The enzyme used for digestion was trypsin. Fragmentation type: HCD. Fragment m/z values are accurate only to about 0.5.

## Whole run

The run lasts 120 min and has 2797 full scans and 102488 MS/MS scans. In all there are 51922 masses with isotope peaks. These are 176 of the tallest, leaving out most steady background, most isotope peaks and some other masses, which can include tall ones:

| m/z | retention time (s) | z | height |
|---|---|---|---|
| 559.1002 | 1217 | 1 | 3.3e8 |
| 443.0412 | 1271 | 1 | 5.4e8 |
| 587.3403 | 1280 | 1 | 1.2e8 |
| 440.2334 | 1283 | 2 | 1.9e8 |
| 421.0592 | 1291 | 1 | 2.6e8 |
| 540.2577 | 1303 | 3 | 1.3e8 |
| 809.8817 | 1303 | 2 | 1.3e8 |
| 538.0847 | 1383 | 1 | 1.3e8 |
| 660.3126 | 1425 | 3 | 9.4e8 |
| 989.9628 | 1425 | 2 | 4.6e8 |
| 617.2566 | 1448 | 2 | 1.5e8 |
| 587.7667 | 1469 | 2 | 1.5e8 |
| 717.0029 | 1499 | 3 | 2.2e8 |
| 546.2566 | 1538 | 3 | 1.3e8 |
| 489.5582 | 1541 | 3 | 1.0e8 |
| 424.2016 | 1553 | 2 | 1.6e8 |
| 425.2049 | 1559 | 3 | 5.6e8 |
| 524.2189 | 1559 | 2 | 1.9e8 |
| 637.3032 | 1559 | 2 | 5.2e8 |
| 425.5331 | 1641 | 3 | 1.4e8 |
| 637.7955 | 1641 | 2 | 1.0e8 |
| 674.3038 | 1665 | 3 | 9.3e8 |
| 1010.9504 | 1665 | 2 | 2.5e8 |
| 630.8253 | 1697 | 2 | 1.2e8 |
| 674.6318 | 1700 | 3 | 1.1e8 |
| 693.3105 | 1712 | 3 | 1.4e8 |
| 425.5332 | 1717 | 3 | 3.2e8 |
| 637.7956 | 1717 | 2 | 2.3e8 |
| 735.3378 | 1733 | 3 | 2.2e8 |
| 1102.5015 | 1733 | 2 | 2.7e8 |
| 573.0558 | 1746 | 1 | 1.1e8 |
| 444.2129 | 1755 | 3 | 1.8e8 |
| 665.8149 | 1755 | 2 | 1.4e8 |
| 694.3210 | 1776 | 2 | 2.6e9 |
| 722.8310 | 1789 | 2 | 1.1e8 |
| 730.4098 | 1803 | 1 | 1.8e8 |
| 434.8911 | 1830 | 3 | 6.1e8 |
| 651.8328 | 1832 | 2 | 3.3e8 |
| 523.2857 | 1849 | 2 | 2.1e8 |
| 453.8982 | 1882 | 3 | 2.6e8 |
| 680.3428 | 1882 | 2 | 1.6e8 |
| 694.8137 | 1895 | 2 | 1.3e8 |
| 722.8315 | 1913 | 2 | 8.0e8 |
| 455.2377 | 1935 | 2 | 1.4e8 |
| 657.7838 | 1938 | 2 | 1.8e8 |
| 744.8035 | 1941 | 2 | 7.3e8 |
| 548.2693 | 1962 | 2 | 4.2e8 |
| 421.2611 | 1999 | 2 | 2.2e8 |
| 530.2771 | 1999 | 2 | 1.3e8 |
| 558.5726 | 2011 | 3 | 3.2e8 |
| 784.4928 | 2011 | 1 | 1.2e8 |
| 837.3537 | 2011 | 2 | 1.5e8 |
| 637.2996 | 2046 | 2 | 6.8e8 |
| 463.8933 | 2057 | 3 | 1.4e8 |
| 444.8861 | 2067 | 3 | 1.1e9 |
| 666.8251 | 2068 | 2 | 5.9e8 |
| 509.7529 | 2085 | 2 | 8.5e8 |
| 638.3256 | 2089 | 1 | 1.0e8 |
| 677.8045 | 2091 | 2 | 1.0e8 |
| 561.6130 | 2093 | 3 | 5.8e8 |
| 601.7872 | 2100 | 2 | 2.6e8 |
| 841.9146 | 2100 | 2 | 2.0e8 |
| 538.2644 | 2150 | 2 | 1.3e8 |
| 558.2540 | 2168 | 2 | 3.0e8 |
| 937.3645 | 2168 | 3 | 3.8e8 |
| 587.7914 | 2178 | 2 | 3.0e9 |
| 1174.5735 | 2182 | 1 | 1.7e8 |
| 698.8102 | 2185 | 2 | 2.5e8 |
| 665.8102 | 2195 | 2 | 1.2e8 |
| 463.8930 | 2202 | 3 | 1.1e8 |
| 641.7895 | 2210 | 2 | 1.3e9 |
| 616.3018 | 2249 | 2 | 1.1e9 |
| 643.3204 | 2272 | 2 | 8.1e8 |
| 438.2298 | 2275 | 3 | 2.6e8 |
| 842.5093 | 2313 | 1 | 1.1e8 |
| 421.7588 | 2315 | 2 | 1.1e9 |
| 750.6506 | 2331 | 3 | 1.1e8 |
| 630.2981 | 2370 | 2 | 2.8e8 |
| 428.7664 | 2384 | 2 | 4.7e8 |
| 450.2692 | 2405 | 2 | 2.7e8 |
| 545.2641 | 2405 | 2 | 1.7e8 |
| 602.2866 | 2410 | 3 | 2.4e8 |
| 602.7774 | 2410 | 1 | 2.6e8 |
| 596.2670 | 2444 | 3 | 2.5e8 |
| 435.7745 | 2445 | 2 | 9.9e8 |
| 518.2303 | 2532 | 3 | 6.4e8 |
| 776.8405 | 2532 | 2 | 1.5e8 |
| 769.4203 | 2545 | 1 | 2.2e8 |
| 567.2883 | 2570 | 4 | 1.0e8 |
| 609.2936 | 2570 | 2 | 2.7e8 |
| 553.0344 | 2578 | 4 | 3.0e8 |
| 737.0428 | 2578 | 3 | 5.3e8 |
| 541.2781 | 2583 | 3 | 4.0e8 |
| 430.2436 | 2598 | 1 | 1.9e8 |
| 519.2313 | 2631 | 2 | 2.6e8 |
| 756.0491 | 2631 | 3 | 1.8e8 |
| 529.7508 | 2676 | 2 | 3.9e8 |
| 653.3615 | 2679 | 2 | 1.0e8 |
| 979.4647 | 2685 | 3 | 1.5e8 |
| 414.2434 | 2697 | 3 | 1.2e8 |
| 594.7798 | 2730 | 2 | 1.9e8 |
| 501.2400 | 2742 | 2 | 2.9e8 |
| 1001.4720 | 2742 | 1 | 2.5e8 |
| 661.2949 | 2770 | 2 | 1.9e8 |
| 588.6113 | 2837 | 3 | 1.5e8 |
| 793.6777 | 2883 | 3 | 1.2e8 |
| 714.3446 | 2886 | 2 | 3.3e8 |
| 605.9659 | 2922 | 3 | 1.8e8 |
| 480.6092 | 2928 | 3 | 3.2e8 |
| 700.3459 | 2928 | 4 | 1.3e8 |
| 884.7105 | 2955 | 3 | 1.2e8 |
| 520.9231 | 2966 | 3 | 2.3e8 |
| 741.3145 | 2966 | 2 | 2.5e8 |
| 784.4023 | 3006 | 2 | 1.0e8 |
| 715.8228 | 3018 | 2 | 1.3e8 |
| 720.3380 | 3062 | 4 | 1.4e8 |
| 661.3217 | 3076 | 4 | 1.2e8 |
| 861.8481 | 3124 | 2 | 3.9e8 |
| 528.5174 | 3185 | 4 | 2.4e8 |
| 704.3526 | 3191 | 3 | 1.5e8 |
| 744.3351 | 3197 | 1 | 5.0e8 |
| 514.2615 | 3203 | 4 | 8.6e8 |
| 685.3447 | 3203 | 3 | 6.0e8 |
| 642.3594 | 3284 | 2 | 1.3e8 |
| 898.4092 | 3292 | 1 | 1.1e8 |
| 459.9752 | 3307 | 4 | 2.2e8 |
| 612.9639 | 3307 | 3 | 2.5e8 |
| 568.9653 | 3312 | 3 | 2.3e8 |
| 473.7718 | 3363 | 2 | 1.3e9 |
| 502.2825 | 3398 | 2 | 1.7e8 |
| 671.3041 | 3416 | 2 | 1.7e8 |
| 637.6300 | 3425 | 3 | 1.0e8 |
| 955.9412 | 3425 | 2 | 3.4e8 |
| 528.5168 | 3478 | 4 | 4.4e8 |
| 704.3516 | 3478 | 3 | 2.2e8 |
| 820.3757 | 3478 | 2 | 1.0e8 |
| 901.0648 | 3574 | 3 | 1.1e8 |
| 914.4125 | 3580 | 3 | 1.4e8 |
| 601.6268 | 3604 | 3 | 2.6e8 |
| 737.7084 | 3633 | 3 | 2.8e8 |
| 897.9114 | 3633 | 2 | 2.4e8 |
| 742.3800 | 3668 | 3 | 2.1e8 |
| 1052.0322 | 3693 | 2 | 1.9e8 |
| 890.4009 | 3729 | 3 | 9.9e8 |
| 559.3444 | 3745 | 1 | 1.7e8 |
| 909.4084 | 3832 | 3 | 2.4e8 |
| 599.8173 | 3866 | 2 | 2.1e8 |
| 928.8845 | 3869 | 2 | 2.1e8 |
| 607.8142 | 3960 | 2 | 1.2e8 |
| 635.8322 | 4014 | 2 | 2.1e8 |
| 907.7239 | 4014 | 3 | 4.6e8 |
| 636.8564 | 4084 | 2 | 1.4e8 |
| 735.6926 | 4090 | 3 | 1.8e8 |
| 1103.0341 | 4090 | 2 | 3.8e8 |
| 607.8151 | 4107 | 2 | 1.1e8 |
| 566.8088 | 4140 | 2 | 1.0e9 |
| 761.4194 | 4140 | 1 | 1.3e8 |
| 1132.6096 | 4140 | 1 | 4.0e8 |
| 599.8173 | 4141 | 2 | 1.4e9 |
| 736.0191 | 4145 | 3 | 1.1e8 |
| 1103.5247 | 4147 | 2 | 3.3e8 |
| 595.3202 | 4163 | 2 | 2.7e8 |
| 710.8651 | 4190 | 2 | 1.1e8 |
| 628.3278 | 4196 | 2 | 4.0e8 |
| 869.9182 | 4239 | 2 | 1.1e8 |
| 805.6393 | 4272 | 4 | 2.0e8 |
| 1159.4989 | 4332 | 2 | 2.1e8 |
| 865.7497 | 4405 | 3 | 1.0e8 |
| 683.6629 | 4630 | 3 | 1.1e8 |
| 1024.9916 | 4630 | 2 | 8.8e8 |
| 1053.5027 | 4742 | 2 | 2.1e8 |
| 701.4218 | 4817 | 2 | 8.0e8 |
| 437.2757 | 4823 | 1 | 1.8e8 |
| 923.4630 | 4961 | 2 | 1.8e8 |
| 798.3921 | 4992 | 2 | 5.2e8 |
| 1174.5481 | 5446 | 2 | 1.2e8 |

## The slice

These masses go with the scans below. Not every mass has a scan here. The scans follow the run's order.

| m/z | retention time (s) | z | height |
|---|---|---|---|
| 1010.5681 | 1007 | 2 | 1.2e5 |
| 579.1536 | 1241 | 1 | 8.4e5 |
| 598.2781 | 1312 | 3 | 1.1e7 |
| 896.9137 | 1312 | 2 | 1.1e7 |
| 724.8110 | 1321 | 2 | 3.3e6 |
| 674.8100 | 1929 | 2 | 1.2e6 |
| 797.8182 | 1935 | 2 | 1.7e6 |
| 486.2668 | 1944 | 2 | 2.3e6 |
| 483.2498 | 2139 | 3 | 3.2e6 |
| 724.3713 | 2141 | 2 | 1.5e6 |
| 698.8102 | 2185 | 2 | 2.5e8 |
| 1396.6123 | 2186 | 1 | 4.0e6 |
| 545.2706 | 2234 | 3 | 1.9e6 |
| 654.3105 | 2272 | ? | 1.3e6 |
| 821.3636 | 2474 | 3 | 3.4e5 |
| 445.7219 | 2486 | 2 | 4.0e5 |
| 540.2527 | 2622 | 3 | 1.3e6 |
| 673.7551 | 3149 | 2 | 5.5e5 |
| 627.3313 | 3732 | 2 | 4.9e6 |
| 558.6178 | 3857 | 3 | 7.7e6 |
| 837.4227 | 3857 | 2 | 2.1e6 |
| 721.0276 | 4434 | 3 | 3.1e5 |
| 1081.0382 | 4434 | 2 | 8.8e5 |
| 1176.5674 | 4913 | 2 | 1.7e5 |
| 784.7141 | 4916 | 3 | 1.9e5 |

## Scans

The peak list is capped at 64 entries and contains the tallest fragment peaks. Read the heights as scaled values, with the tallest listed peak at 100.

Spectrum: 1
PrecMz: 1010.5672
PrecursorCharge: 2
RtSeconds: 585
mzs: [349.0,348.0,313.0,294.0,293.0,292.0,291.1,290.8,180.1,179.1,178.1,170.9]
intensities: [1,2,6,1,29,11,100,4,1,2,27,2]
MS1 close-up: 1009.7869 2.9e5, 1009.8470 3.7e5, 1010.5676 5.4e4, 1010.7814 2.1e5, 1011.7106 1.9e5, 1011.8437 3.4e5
First choice: unassigned

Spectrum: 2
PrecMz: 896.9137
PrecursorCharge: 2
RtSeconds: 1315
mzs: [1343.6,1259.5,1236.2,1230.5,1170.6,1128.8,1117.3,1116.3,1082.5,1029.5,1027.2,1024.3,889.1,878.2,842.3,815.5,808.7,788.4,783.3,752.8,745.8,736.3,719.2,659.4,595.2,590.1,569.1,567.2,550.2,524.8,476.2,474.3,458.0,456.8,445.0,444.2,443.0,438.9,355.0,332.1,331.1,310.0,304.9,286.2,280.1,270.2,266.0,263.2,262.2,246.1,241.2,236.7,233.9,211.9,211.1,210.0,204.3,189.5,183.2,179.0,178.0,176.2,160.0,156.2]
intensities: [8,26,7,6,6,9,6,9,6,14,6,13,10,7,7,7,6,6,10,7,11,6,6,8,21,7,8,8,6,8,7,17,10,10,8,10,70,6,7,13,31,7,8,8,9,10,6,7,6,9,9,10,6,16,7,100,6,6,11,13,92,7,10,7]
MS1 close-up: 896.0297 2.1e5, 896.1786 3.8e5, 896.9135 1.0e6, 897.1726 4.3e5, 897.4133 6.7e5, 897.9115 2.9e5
First choice: SSEETDDNKQNTLPSK (very strong)
Peak identities:
331.1  y3
1259.5  y11
1029.5  y9
745.8  y13 2+
1116.3  b10-H2O
1343.6  y12-NH3
286.2  b3-H2O
659.4  y6
878.2  b8
1230.5  b11-H2O

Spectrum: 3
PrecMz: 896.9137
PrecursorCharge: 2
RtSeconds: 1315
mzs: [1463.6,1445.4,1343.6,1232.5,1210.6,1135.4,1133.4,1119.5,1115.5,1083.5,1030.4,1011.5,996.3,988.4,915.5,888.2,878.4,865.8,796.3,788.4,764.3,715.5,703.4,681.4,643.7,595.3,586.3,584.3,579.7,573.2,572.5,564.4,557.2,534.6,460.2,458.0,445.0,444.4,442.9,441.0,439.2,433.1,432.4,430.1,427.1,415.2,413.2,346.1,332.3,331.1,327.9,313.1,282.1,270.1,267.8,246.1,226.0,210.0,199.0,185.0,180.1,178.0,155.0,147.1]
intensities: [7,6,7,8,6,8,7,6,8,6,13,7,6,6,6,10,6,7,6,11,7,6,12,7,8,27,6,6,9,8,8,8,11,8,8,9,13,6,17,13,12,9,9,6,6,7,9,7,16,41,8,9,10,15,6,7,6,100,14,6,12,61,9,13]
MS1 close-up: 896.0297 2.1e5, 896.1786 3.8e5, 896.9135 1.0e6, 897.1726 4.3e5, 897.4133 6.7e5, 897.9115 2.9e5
First choice: SSEETDDNKQNTLPSK (very strong)
Peak identities:
331.1  y3
147.1  y1 or a2
888.2  prec-H2O 2+
433.1  b4
313.1  y3-H2O
1343.6  y12-NH3
1011.5  y9-H2O
415.2  b4-H2O
764.3  b7
915.5  y8
988.4  b9-H2O
1445.4  b13-NH3
878.4  b8
444.4  y4
427.1  y4-NH3

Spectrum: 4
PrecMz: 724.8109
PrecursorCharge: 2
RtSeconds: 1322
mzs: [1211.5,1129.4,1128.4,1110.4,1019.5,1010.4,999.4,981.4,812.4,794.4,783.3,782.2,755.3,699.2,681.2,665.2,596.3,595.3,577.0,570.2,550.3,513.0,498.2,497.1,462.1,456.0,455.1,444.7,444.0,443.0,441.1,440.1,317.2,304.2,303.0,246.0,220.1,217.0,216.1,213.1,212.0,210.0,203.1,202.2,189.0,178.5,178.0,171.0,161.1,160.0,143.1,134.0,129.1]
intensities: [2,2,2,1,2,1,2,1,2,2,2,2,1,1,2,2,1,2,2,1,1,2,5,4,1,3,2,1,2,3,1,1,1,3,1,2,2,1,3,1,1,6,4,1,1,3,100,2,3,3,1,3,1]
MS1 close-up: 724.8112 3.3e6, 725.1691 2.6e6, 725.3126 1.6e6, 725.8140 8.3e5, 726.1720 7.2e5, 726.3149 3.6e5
First choice: TSQLTDHSEETNS (strong)
Peak identities:
203.1  y2-NH3
161.1  a2
304.2  y3-NH3
513.0  b5-H2O
1128.4  b10
1129.4  b10 isotope

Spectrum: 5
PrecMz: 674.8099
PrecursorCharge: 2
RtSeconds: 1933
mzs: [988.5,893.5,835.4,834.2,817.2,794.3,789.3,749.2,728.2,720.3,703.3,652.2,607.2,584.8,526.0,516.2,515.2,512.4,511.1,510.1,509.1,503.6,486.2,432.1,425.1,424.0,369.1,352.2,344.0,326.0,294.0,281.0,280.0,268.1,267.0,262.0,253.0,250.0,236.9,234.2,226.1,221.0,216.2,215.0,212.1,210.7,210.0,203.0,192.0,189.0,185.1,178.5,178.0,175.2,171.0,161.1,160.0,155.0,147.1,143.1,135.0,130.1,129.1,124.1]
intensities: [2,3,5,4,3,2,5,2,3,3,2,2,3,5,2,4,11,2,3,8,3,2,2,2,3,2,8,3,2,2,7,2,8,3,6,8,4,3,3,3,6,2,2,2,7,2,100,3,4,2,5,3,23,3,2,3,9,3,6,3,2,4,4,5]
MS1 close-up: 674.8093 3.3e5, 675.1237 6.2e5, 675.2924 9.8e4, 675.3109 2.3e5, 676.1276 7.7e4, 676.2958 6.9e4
First choice: HEENPINPGVDQ (strong)
Peak identities:
515.2  y5
510.1  b4
262.0  y2
267.0  b2
147.1  y1
834.2  b7
129.1  y1-H2O
516.2  y5 isotope
511.1  b4 isotope
607.2  b5
817.2  b7-NH3
720.3  b6
703.3  b6-NH3
988.5  b9

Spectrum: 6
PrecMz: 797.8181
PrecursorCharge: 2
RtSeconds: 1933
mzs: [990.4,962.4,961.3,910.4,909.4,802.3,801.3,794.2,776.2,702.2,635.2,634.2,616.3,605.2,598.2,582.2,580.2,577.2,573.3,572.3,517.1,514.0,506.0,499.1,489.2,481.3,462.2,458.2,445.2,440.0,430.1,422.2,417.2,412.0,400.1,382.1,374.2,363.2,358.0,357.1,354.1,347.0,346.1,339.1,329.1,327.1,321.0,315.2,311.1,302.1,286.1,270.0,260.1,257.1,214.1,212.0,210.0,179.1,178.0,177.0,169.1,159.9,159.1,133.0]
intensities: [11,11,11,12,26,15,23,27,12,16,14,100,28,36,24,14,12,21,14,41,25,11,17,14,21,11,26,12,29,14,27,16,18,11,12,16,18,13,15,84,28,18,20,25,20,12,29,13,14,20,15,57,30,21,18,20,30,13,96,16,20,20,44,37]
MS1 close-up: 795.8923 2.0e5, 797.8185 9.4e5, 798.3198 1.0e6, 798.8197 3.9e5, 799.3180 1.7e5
First choice: VGGAC[Carbamidomethyl]C[Carbamidomethyl]PVC[Carbamidomethyl]PGDSTGT (strong)
Peak identities:
634.2  y7
159.1  y2-H2O
605.2  b6
445.2  b5
616.3  y7-H2O
794.2  y8
462.2  y5-H2O
801.3  b8
577.2  a6
257.1  a4
417.2  a5
214.1  b3
177.0  y2
702.2  b7
802.3  b8 isotope
635.2  y7 isotope
961.3  b9
990.4  y10

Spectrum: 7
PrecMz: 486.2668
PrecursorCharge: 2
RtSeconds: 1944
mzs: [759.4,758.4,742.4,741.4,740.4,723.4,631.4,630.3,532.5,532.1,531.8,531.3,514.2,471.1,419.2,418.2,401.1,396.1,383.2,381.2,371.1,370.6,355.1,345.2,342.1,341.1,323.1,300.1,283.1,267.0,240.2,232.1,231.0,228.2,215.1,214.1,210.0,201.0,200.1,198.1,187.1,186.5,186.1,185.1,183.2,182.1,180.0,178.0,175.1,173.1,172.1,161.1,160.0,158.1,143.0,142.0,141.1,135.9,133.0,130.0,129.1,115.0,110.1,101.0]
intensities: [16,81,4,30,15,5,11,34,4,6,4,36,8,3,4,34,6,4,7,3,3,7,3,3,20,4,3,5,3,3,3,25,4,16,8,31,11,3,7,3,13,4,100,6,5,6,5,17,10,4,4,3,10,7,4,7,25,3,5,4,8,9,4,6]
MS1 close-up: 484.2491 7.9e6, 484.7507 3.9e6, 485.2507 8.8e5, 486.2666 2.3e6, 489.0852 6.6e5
First choice: [Carbamidomethyl]-GVQVLGEGR (strong)
Peak identities:
186.1  a2
758.4  y7
531.3  y5
630.3  y6
418.2  y4
214.1  b2
741.4  y7-NH3
232.1  y2
342.1  b3
759.4  y7 isotope
740.4  b7
631.4  y6 isotope
175.1  y1
115.0  b1
514.2  y5-NH3
158.1  y1-NH3
723.4  b7-NH3
419.2  y4 isotope
742.4  y7-NH3 isotope

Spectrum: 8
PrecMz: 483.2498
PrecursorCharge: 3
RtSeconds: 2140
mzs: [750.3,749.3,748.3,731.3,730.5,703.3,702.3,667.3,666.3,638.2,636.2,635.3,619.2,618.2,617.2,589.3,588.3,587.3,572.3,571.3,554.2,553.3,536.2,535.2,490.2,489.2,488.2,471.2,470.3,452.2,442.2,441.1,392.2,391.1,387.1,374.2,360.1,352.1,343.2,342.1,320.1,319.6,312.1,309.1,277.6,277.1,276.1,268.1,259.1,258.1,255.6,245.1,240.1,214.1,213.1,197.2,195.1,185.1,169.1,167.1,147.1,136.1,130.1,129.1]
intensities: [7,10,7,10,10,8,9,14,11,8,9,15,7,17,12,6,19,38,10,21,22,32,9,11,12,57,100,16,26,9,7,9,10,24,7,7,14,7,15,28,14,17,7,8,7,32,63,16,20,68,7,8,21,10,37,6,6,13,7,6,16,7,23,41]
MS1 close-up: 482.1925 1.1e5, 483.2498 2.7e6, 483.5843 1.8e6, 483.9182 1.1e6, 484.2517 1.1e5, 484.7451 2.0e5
First choice: EKETM[Oxidation]IIVPDEK (very strong)
Peak identities:
488.2  y4 or b4
258.1  b2
276.1  y2
129.1  y1-H2O
587.3  y5
470.3  b4-H2O or y4-H2O
391.1  y3
240.1  b2-H2O
588.3  y5 isotope
618.2  b5-NH3
147.1  y1
635.3  b5
748.3  b6
619.2  b5-NH3 isotope
374.2  y3-NH3
387.1  b3

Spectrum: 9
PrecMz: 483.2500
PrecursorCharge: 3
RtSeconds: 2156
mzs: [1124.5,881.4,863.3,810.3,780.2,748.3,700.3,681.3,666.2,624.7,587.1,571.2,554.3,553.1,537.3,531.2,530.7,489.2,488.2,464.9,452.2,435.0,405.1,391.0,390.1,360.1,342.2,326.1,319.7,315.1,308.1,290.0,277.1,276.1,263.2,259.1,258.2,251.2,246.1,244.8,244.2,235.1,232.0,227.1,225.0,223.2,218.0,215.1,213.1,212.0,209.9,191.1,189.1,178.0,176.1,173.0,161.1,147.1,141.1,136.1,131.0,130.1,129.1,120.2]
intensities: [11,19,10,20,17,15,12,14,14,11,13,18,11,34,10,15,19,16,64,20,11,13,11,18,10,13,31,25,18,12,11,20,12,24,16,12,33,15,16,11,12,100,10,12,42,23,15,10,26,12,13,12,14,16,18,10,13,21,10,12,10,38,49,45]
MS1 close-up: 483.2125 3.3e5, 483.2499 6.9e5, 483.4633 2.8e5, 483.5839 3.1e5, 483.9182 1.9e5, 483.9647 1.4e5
The same precursor as scan 8 and at about the same time. The peaks in common include scan 8's b2, b6, y1 and y2.
First choice: EKETM[Oxidation]IIVPDEK (moderate); or KEETM[Oxidation]IIVPDEK (very weak)
Peak identities, assuming the first:
488.2  y4 or b4
129.1  y1-H2O
258.2  b2
276.1  y2
147.1  y1
531.2  y9 2+
748.3  b6
244.8  b4 2+ or y4 2+

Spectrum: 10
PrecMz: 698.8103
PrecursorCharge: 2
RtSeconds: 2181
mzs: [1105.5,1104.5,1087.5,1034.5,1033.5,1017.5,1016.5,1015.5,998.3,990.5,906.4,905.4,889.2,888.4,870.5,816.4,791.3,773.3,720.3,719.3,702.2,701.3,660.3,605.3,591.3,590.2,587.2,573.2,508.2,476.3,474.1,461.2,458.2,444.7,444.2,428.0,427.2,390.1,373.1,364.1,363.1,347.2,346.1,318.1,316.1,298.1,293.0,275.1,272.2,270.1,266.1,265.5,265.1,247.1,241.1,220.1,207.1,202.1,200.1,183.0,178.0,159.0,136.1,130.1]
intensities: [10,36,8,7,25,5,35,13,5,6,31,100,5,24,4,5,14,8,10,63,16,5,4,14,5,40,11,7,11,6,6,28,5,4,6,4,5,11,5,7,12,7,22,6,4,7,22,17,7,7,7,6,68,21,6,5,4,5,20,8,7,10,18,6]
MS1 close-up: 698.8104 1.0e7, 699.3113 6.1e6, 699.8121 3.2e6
First choice: EYAQWEEATRN (very strong)
Peak identities:
905.4  y7
265.1  a2
719.3  y6
590.2  y5
1104.5  y9
1016.5  y8-NH3
906.4  y7 isotope
461.2  y4
1033.5  y8
888.4  y7-NH3
346.1  b3-H2O
293.0  b2
136.1  imm. Y
275.1  b2-H2O
702.2  y6-NH3
1015.5  y8-H2O
390.1  y3
508.2  y8-H2O 2+
720.3  y6 isotope
1105.5  y9 isotope
159.0  imm. W
1087.5  y9-NH3
1034.5  y8 isotope
573.2  y5-NH3
272.2  y2-NH3
990.5  b8-NH3
474.1  b4-H2O
701.3  y6-H2O
373.1  y3-NH3
1017.5  y8-NH3 isotope
591.3  y5 isotope
889.2  y7-NH3 isotope
660.3  b5-H2O

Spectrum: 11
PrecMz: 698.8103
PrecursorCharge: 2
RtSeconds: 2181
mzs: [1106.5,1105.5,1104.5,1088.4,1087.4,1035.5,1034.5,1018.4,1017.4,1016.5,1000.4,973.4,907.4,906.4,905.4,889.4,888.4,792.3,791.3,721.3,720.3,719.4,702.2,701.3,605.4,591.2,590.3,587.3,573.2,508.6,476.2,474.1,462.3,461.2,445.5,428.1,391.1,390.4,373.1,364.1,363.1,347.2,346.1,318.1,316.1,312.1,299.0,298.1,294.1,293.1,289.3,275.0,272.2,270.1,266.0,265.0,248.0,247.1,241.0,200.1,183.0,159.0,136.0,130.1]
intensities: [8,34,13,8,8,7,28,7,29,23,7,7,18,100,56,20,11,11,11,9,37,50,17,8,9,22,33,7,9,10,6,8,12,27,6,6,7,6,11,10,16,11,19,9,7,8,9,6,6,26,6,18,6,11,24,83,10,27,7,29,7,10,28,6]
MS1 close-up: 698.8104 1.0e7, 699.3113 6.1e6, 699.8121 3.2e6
Same precursor as scan 10 and at about the same time. Recurring here: that scan's b2, y4, y5, y6, y7 and y9.
First choice: EYAQWEEATRN (very strong)
Peak identities:
265.0  a2
905.4  y7
719.4  y6
590.3  y5
136.0  imm. Y
461.2  y4
293.1  b2
346.1  b3-H2O
275.0  b2-H2O
1104.5  y9
888.4  y7-NH3
373.1  y3-NH3
159.0  imm. W
364.1  b3
1087.4  y9-NH3
701.3  y6-H2O
289.3  y2
272.2  y2-NH3

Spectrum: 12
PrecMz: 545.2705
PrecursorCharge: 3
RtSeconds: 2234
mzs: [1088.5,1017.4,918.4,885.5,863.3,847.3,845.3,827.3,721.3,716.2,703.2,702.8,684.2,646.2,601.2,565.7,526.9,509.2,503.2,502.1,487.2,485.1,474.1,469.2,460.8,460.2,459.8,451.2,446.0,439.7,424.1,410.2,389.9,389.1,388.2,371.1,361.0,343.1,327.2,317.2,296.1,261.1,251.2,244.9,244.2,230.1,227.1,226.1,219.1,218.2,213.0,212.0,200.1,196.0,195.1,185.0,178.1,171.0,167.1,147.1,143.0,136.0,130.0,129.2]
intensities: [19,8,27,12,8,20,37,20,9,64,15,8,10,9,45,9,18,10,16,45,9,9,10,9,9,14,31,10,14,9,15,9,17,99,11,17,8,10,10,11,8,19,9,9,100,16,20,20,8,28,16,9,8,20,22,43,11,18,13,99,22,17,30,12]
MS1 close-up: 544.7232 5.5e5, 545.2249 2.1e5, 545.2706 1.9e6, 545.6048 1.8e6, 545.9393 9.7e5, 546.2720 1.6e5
First choice: DNPQTH[Carbamidomethyl]YYAVAVAK (moderate)
Peak identities:
244.2  y5 2+
147.1  y1
130.0  y1-NH3
218.2  y2
136.0  imm. Y
230.1  b2
213.0  b2-NH3
703.2  y12 2+
129.2  y1-H2O
388.2  y4
317.2  y3
327.2  b3
469.2  y12 3+ or y5-H2O
212.0  b2-H2O
721.3  y7
487.2  y5
200.1  y2-H2O

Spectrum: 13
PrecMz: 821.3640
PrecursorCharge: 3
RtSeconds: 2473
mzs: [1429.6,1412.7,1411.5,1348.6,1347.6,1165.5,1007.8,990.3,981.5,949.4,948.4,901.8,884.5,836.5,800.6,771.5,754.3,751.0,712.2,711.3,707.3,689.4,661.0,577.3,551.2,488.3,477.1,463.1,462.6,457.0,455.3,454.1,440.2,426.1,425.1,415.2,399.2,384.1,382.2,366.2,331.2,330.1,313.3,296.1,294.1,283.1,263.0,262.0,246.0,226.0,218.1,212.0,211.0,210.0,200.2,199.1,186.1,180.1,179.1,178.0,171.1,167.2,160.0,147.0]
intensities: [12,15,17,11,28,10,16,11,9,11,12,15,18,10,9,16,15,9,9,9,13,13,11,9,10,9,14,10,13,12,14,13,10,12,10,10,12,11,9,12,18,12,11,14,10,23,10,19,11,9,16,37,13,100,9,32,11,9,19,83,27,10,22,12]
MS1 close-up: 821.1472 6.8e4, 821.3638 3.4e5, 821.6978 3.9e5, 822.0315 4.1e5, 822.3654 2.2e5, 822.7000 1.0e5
First choice: TPNAVDGC[Carbamidomethyl]HVSC[Carbamidomethyl]SELM[Oxidation]ENNIAK (strong)
Peak identities:
199.1  b2
171.1  a2
331.2  y3
1411.5  y12
218.1  y2
1412.7  y12 isotope
296.1  b3-NH3
455.3  a5
948.4  y8
147.0  y1
366.2  b4-H2O
990.3  y17 2+
313.3  b3 or y3-H2O
384.1  b4

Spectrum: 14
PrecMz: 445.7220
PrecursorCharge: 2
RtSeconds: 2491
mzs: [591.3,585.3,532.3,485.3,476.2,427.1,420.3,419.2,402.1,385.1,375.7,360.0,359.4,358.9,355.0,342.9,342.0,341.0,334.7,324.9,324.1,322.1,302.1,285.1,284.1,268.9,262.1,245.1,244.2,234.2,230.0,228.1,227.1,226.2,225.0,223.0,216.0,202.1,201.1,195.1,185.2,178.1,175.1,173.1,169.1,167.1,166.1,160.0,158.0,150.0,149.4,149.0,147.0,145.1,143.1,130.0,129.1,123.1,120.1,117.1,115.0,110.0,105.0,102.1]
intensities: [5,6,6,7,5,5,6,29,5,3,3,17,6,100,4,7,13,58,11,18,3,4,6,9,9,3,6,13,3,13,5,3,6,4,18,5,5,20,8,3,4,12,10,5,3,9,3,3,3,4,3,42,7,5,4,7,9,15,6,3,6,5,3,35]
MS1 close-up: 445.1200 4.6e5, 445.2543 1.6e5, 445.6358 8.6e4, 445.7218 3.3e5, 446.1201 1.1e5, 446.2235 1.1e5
First choice: EGGDIPFR (very strong)
Peak identities:
358.9  b4
341.0  b4-H2O
102.1  a1
419.2  y3
175.1  y1
420.3  y3 isotope
532.3  y4
120.1  imm. F
322.1  y2
169.1  b2-H2O
244.2  b3

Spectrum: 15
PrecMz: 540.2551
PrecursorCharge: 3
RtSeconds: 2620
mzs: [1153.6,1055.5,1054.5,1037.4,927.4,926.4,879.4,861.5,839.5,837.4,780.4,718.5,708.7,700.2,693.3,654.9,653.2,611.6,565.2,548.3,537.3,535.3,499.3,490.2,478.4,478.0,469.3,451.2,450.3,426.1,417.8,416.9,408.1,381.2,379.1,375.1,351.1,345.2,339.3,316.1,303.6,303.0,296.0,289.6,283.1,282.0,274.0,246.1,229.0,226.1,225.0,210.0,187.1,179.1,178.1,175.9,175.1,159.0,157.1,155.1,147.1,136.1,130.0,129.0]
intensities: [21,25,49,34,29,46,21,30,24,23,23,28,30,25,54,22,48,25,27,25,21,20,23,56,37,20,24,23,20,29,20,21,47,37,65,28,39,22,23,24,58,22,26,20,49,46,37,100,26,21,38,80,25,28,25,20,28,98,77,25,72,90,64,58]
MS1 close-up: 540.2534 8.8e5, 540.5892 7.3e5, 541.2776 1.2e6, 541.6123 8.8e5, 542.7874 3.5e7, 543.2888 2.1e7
First choice: SPGSHVQSWYDEVK (very strong)
Peak identities:
246.1  y2
159.0  imm. W
136.1  imm. Y
157.1  a2
147.1  y1
129.0  y1-H2O
490.2  y4
693.3  b7
1054.5  y8
283.1  b6 2+
653.2  y5
926.4  y7
927.4  y7 isotope
375.1  y3
565.2  b6 or b10 2+
1055.5  y8 isotope
839.5  y6
780.4  b8
1153.6  y9

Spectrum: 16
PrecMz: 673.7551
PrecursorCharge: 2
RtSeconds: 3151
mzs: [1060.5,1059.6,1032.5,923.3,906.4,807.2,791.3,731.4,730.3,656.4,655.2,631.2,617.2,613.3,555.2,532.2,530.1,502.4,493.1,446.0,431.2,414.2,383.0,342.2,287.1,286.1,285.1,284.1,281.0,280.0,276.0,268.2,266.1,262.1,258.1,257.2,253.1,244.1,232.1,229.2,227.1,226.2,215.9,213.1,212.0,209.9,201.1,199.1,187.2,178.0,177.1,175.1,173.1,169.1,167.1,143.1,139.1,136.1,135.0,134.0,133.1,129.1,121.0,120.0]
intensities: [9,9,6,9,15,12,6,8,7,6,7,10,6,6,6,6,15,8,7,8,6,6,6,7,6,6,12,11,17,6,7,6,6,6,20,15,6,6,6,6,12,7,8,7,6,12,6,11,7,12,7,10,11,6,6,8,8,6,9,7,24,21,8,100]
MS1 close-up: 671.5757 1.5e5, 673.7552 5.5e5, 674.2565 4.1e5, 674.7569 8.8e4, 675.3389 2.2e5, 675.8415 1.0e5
First choice: VPEGFTC[Carbamidomethyl]DC[Carbamidomethyl]FD (very strong)
Peak identities:
120.0  imm. F
281.0  y2
530.1  b5
906.4  b8
631.2  b6
791.3  b7
613.3  b6-H2O
169.1  a2
383.0  b4

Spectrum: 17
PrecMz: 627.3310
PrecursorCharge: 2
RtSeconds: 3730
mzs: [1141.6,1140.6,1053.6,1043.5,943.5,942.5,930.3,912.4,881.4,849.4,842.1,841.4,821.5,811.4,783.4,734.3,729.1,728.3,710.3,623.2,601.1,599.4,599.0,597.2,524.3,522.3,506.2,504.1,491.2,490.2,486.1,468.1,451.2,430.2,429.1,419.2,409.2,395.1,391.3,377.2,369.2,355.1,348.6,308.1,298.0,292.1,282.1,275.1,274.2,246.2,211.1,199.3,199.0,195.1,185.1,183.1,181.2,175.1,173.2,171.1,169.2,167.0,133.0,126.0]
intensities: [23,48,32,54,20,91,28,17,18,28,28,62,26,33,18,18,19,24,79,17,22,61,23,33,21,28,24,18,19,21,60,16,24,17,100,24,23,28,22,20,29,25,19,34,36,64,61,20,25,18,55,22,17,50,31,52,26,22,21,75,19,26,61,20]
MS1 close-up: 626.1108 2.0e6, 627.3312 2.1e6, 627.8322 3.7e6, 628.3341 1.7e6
First choice: LPTTLELGHC[Carbamidomethyl]I (very strong)
Peak identities:
429.1  y3
942.5  y8
292.1  y2
841.4  y7
599.4  y5
486.1  y4
211.1  b2
1043.5  y9
183.1  a2
1140.6  y10
522.3  y9 2+
728.3  y6
1141.6  y10 isotope
943.5  y8 isotope
430.2  y3 isotope
468.1  y4-H2O

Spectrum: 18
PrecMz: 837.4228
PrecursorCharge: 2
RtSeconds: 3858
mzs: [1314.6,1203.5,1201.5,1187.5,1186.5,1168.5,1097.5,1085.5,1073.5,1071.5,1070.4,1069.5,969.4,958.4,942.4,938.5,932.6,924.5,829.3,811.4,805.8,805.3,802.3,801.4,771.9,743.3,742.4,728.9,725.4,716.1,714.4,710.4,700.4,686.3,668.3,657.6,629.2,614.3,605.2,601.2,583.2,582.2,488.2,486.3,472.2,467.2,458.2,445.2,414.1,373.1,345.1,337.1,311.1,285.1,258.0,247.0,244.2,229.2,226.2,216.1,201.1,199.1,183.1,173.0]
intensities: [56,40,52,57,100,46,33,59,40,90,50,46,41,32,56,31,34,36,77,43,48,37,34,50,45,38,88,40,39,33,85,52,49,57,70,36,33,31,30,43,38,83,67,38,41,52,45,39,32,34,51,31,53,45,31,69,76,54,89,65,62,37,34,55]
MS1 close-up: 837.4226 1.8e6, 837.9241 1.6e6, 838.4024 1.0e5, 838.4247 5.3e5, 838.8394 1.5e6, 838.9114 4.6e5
First choice: LSQEFHSLEDKLDL (very strong)
Peak identities:
1186.5  b10
1071.5  b9
742.4  b6
829.3  b7
247.0  y2
488.2  y4
201.1  b2
1187.5  b10 isotope
1314.6  b11
942.4  b8
173.0  a2
311.1  b3-H2O
1168.5  b10-H2O
1069.5  y9
458.2  b4
743.3  b6 isotope
183.1  b2-H2O
932.6  y8
605.2  b5

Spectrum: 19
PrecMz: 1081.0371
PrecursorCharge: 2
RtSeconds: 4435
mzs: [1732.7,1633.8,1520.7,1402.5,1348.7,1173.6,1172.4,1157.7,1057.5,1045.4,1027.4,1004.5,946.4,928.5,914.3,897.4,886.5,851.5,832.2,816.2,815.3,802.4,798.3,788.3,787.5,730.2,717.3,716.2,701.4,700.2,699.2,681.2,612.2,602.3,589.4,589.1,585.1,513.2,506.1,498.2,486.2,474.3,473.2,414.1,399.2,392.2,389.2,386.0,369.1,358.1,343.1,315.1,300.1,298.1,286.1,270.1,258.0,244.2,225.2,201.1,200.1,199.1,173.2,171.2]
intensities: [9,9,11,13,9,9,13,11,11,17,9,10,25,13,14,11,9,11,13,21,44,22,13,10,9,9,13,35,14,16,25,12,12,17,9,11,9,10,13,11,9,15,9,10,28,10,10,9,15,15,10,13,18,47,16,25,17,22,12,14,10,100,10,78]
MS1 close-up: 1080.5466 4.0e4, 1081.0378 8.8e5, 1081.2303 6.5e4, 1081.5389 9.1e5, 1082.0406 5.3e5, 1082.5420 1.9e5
First choice: VVVAENFDEIVNNEDKDVL (very strong)
Peak identities:
199.1  b2
171.2  a2
298.1  b3
815.3  y7-NH3
946.4  y8
270.1  a3
816.2  y7-NH3 isotope
1045.4  y9
369.1  b4
474.3  y4
1402.5  y12
612.2  b6
498.2  b5
1027.4  y9-H2O
589.4  y5

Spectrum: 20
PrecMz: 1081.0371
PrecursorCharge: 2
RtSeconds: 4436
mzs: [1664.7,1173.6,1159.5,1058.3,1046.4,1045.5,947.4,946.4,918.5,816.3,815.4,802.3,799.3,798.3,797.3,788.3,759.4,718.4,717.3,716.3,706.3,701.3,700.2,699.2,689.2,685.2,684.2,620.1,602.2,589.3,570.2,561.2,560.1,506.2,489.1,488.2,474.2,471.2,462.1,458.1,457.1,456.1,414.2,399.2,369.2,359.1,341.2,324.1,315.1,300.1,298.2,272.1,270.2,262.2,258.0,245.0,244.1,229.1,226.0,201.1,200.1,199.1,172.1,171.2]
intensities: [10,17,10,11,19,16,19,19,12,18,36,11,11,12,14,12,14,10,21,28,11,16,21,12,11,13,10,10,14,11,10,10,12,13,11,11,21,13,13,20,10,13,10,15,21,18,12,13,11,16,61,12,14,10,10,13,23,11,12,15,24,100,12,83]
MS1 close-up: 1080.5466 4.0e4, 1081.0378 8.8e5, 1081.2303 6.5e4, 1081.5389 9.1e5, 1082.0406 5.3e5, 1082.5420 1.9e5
Same precursor as scan 19 and at about the same time. Shared peaks include scan 19's b2, b3, b4, y4, y5, y8 and y9.
First choice: VVVAENFDEIVNNEDKDVL (very strong)
Peak identities:
199.1  b2
171.2  a2
298.2  b3
815.4  y7-NH3
369.2  b4
474.2  y4
946.4  y8
816.3  y7-NH3 isotope
1045.5  y9
759.4  b7
270.2  a3
341.2  a4
589.3  y5
718.4  y6

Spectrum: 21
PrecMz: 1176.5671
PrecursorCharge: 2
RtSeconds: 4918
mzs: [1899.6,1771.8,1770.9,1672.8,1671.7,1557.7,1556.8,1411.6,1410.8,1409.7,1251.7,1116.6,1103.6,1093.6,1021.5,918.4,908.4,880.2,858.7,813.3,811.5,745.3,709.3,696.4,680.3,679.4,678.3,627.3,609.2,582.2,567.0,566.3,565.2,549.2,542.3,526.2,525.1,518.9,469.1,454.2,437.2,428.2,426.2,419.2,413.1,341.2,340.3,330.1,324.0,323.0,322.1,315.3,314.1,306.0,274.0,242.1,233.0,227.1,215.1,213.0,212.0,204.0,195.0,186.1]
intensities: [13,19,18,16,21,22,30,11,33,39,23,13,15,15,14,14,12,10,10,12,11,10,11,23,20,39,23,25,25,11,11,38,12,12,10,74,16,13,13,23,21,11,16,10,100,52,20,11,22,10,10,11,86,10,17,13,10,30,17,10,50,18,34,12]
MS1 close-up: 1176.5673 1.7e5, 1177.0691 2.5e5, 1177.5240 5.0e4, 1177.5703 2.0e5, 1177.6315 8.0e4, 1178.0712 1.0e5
First choice: NPELQVDFGTGTGQGGDIPFRF (very strong)
Peak identities:
341.2  b3
212.0  b2
679.4  y5
1409.7  y14
566.3  y4
195.0  b2-NH3
1410.8  y14 isotope
1556.8  y15
454.2  b4
696.4  y14-H2O 2+
1251.7  y12
324.0  b3-NH3
1557.7  y15 isotope
437.2  b4-NH3
1671.7  y16
680.3  y5 isotope
1771.8  y17 isotope
1770.9  y17
426.2  a4
1672.8  y16 isotope
1093.6  y10
908.4  y8
549.2  y4-NH3
565.2  b5-NH3
582.2  b5
322.1  y2

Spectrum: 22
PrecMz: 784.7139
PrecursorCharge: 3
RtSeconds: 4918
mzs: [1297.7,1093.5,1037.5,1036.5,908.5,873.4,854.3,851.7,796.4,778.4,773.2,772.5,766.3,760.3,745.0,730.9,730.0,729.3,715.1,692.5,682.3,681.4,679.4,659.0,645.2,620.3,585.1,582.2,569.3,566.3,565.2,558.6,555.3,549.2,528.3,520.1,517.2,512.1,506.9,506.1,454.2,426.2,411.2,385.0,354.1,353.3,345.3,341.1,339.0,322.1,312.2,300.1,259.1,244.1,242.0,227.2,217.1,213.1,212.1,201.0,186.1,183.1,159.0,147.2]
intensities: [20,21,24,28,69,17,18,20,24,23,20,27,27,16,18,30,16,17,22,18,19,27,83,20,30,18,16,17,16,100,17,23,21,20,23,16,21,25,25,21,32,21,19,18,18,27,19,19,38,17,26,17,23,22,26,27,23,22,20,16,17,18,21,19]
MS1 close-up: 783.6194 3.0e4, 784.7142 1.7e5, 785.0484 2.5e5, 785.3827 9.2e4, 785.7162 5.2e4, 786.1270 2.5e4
Same neutral mass as scan 21, at another charge and at about the same time. Recurring here: scan 21's b3, b4, b5, y2, y4, y5, y8 and y10.
First choice: NPELQVDFGTGTGQGGDIPFRF (very strong)
Peak identities:
566.3  y4
679.4  y5
908.5  y8
454.2  b4
1036.5  y9
681.4  b6
796.4  b7
778.4  b7-H2O
426.2  a4 or y7 2+
1093.5  y10
212.1  b2
659.0  b13 2+
341.1  b3
582.2  b5
322.1  y2

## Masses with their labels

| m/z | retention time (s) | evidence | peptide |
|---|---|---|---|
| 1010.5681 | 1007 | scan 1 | unknown |
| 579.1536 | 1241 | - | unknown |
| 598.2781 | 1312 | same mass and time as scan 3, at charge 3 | SSEETDDNKQNTLPSK |
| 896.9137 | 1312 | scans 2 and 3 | SSEETDDNKQNTLPSK |
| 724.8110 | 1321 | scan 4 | TSQLTDHSEETNS |
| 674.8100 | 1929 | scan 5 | HEENPINPGVDQ |
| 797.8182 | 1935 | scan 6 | VGGAC[Carbamidomethyl]C[Carbamidomethyl]PVC[Carbamidomethyl]PGDSTGT |
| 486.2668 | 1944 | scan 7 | [Carbamidomethyl]-GVQVLGEGR |
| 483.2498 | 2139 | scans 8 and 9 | EKETM[Oxidation]IIVPDEK |
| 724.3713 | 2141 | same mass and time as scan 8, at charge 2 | EKETM[Oxidation]IIVPDEK |
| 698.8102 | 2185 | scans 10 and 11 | EYAQWEEATRN |
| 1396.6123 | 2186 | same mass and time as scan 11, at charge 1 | EYAQWEEATRN |
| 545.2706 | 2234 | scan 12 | DNPQTH[Carbamidomethyl]YYAVAVAK (uncertain) |
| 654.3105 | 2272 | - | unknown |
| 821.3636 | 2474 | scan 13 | TPNAVDGC[Carbamidomethyl]HVSC[Carbamidomethyl]SELM[Oxidation]ENNIAK |
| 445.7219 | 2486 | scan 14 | EGGDIPFR |
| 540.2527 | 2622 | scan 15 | SPGSHVQSWYDEVK |
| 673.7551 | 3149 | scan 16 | VPEGFTC[Carbamidomethyl]DC[Carbamidomethyl]FD |
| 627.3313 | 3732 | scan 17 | LPTTLELGHC[Carbamidomethyl]I |
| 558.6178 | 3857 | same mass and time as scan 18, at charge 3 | LSQEFHSLEDKLDL |
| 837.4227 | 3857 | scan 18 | LSQEFHSLEDKLDL |
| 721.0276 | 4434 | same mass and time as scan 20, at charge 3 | VVVAENFDEIVNNEDKDVL |
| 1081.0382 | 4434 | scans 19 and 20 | VVVAENFDEIVNNEDKDVL |
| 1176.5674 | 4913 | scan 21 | NPELQVDFGTGTGQGGDIPFRF |
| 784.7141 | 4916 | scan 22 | NPELQVDFGTGTGQGGDIPFRF |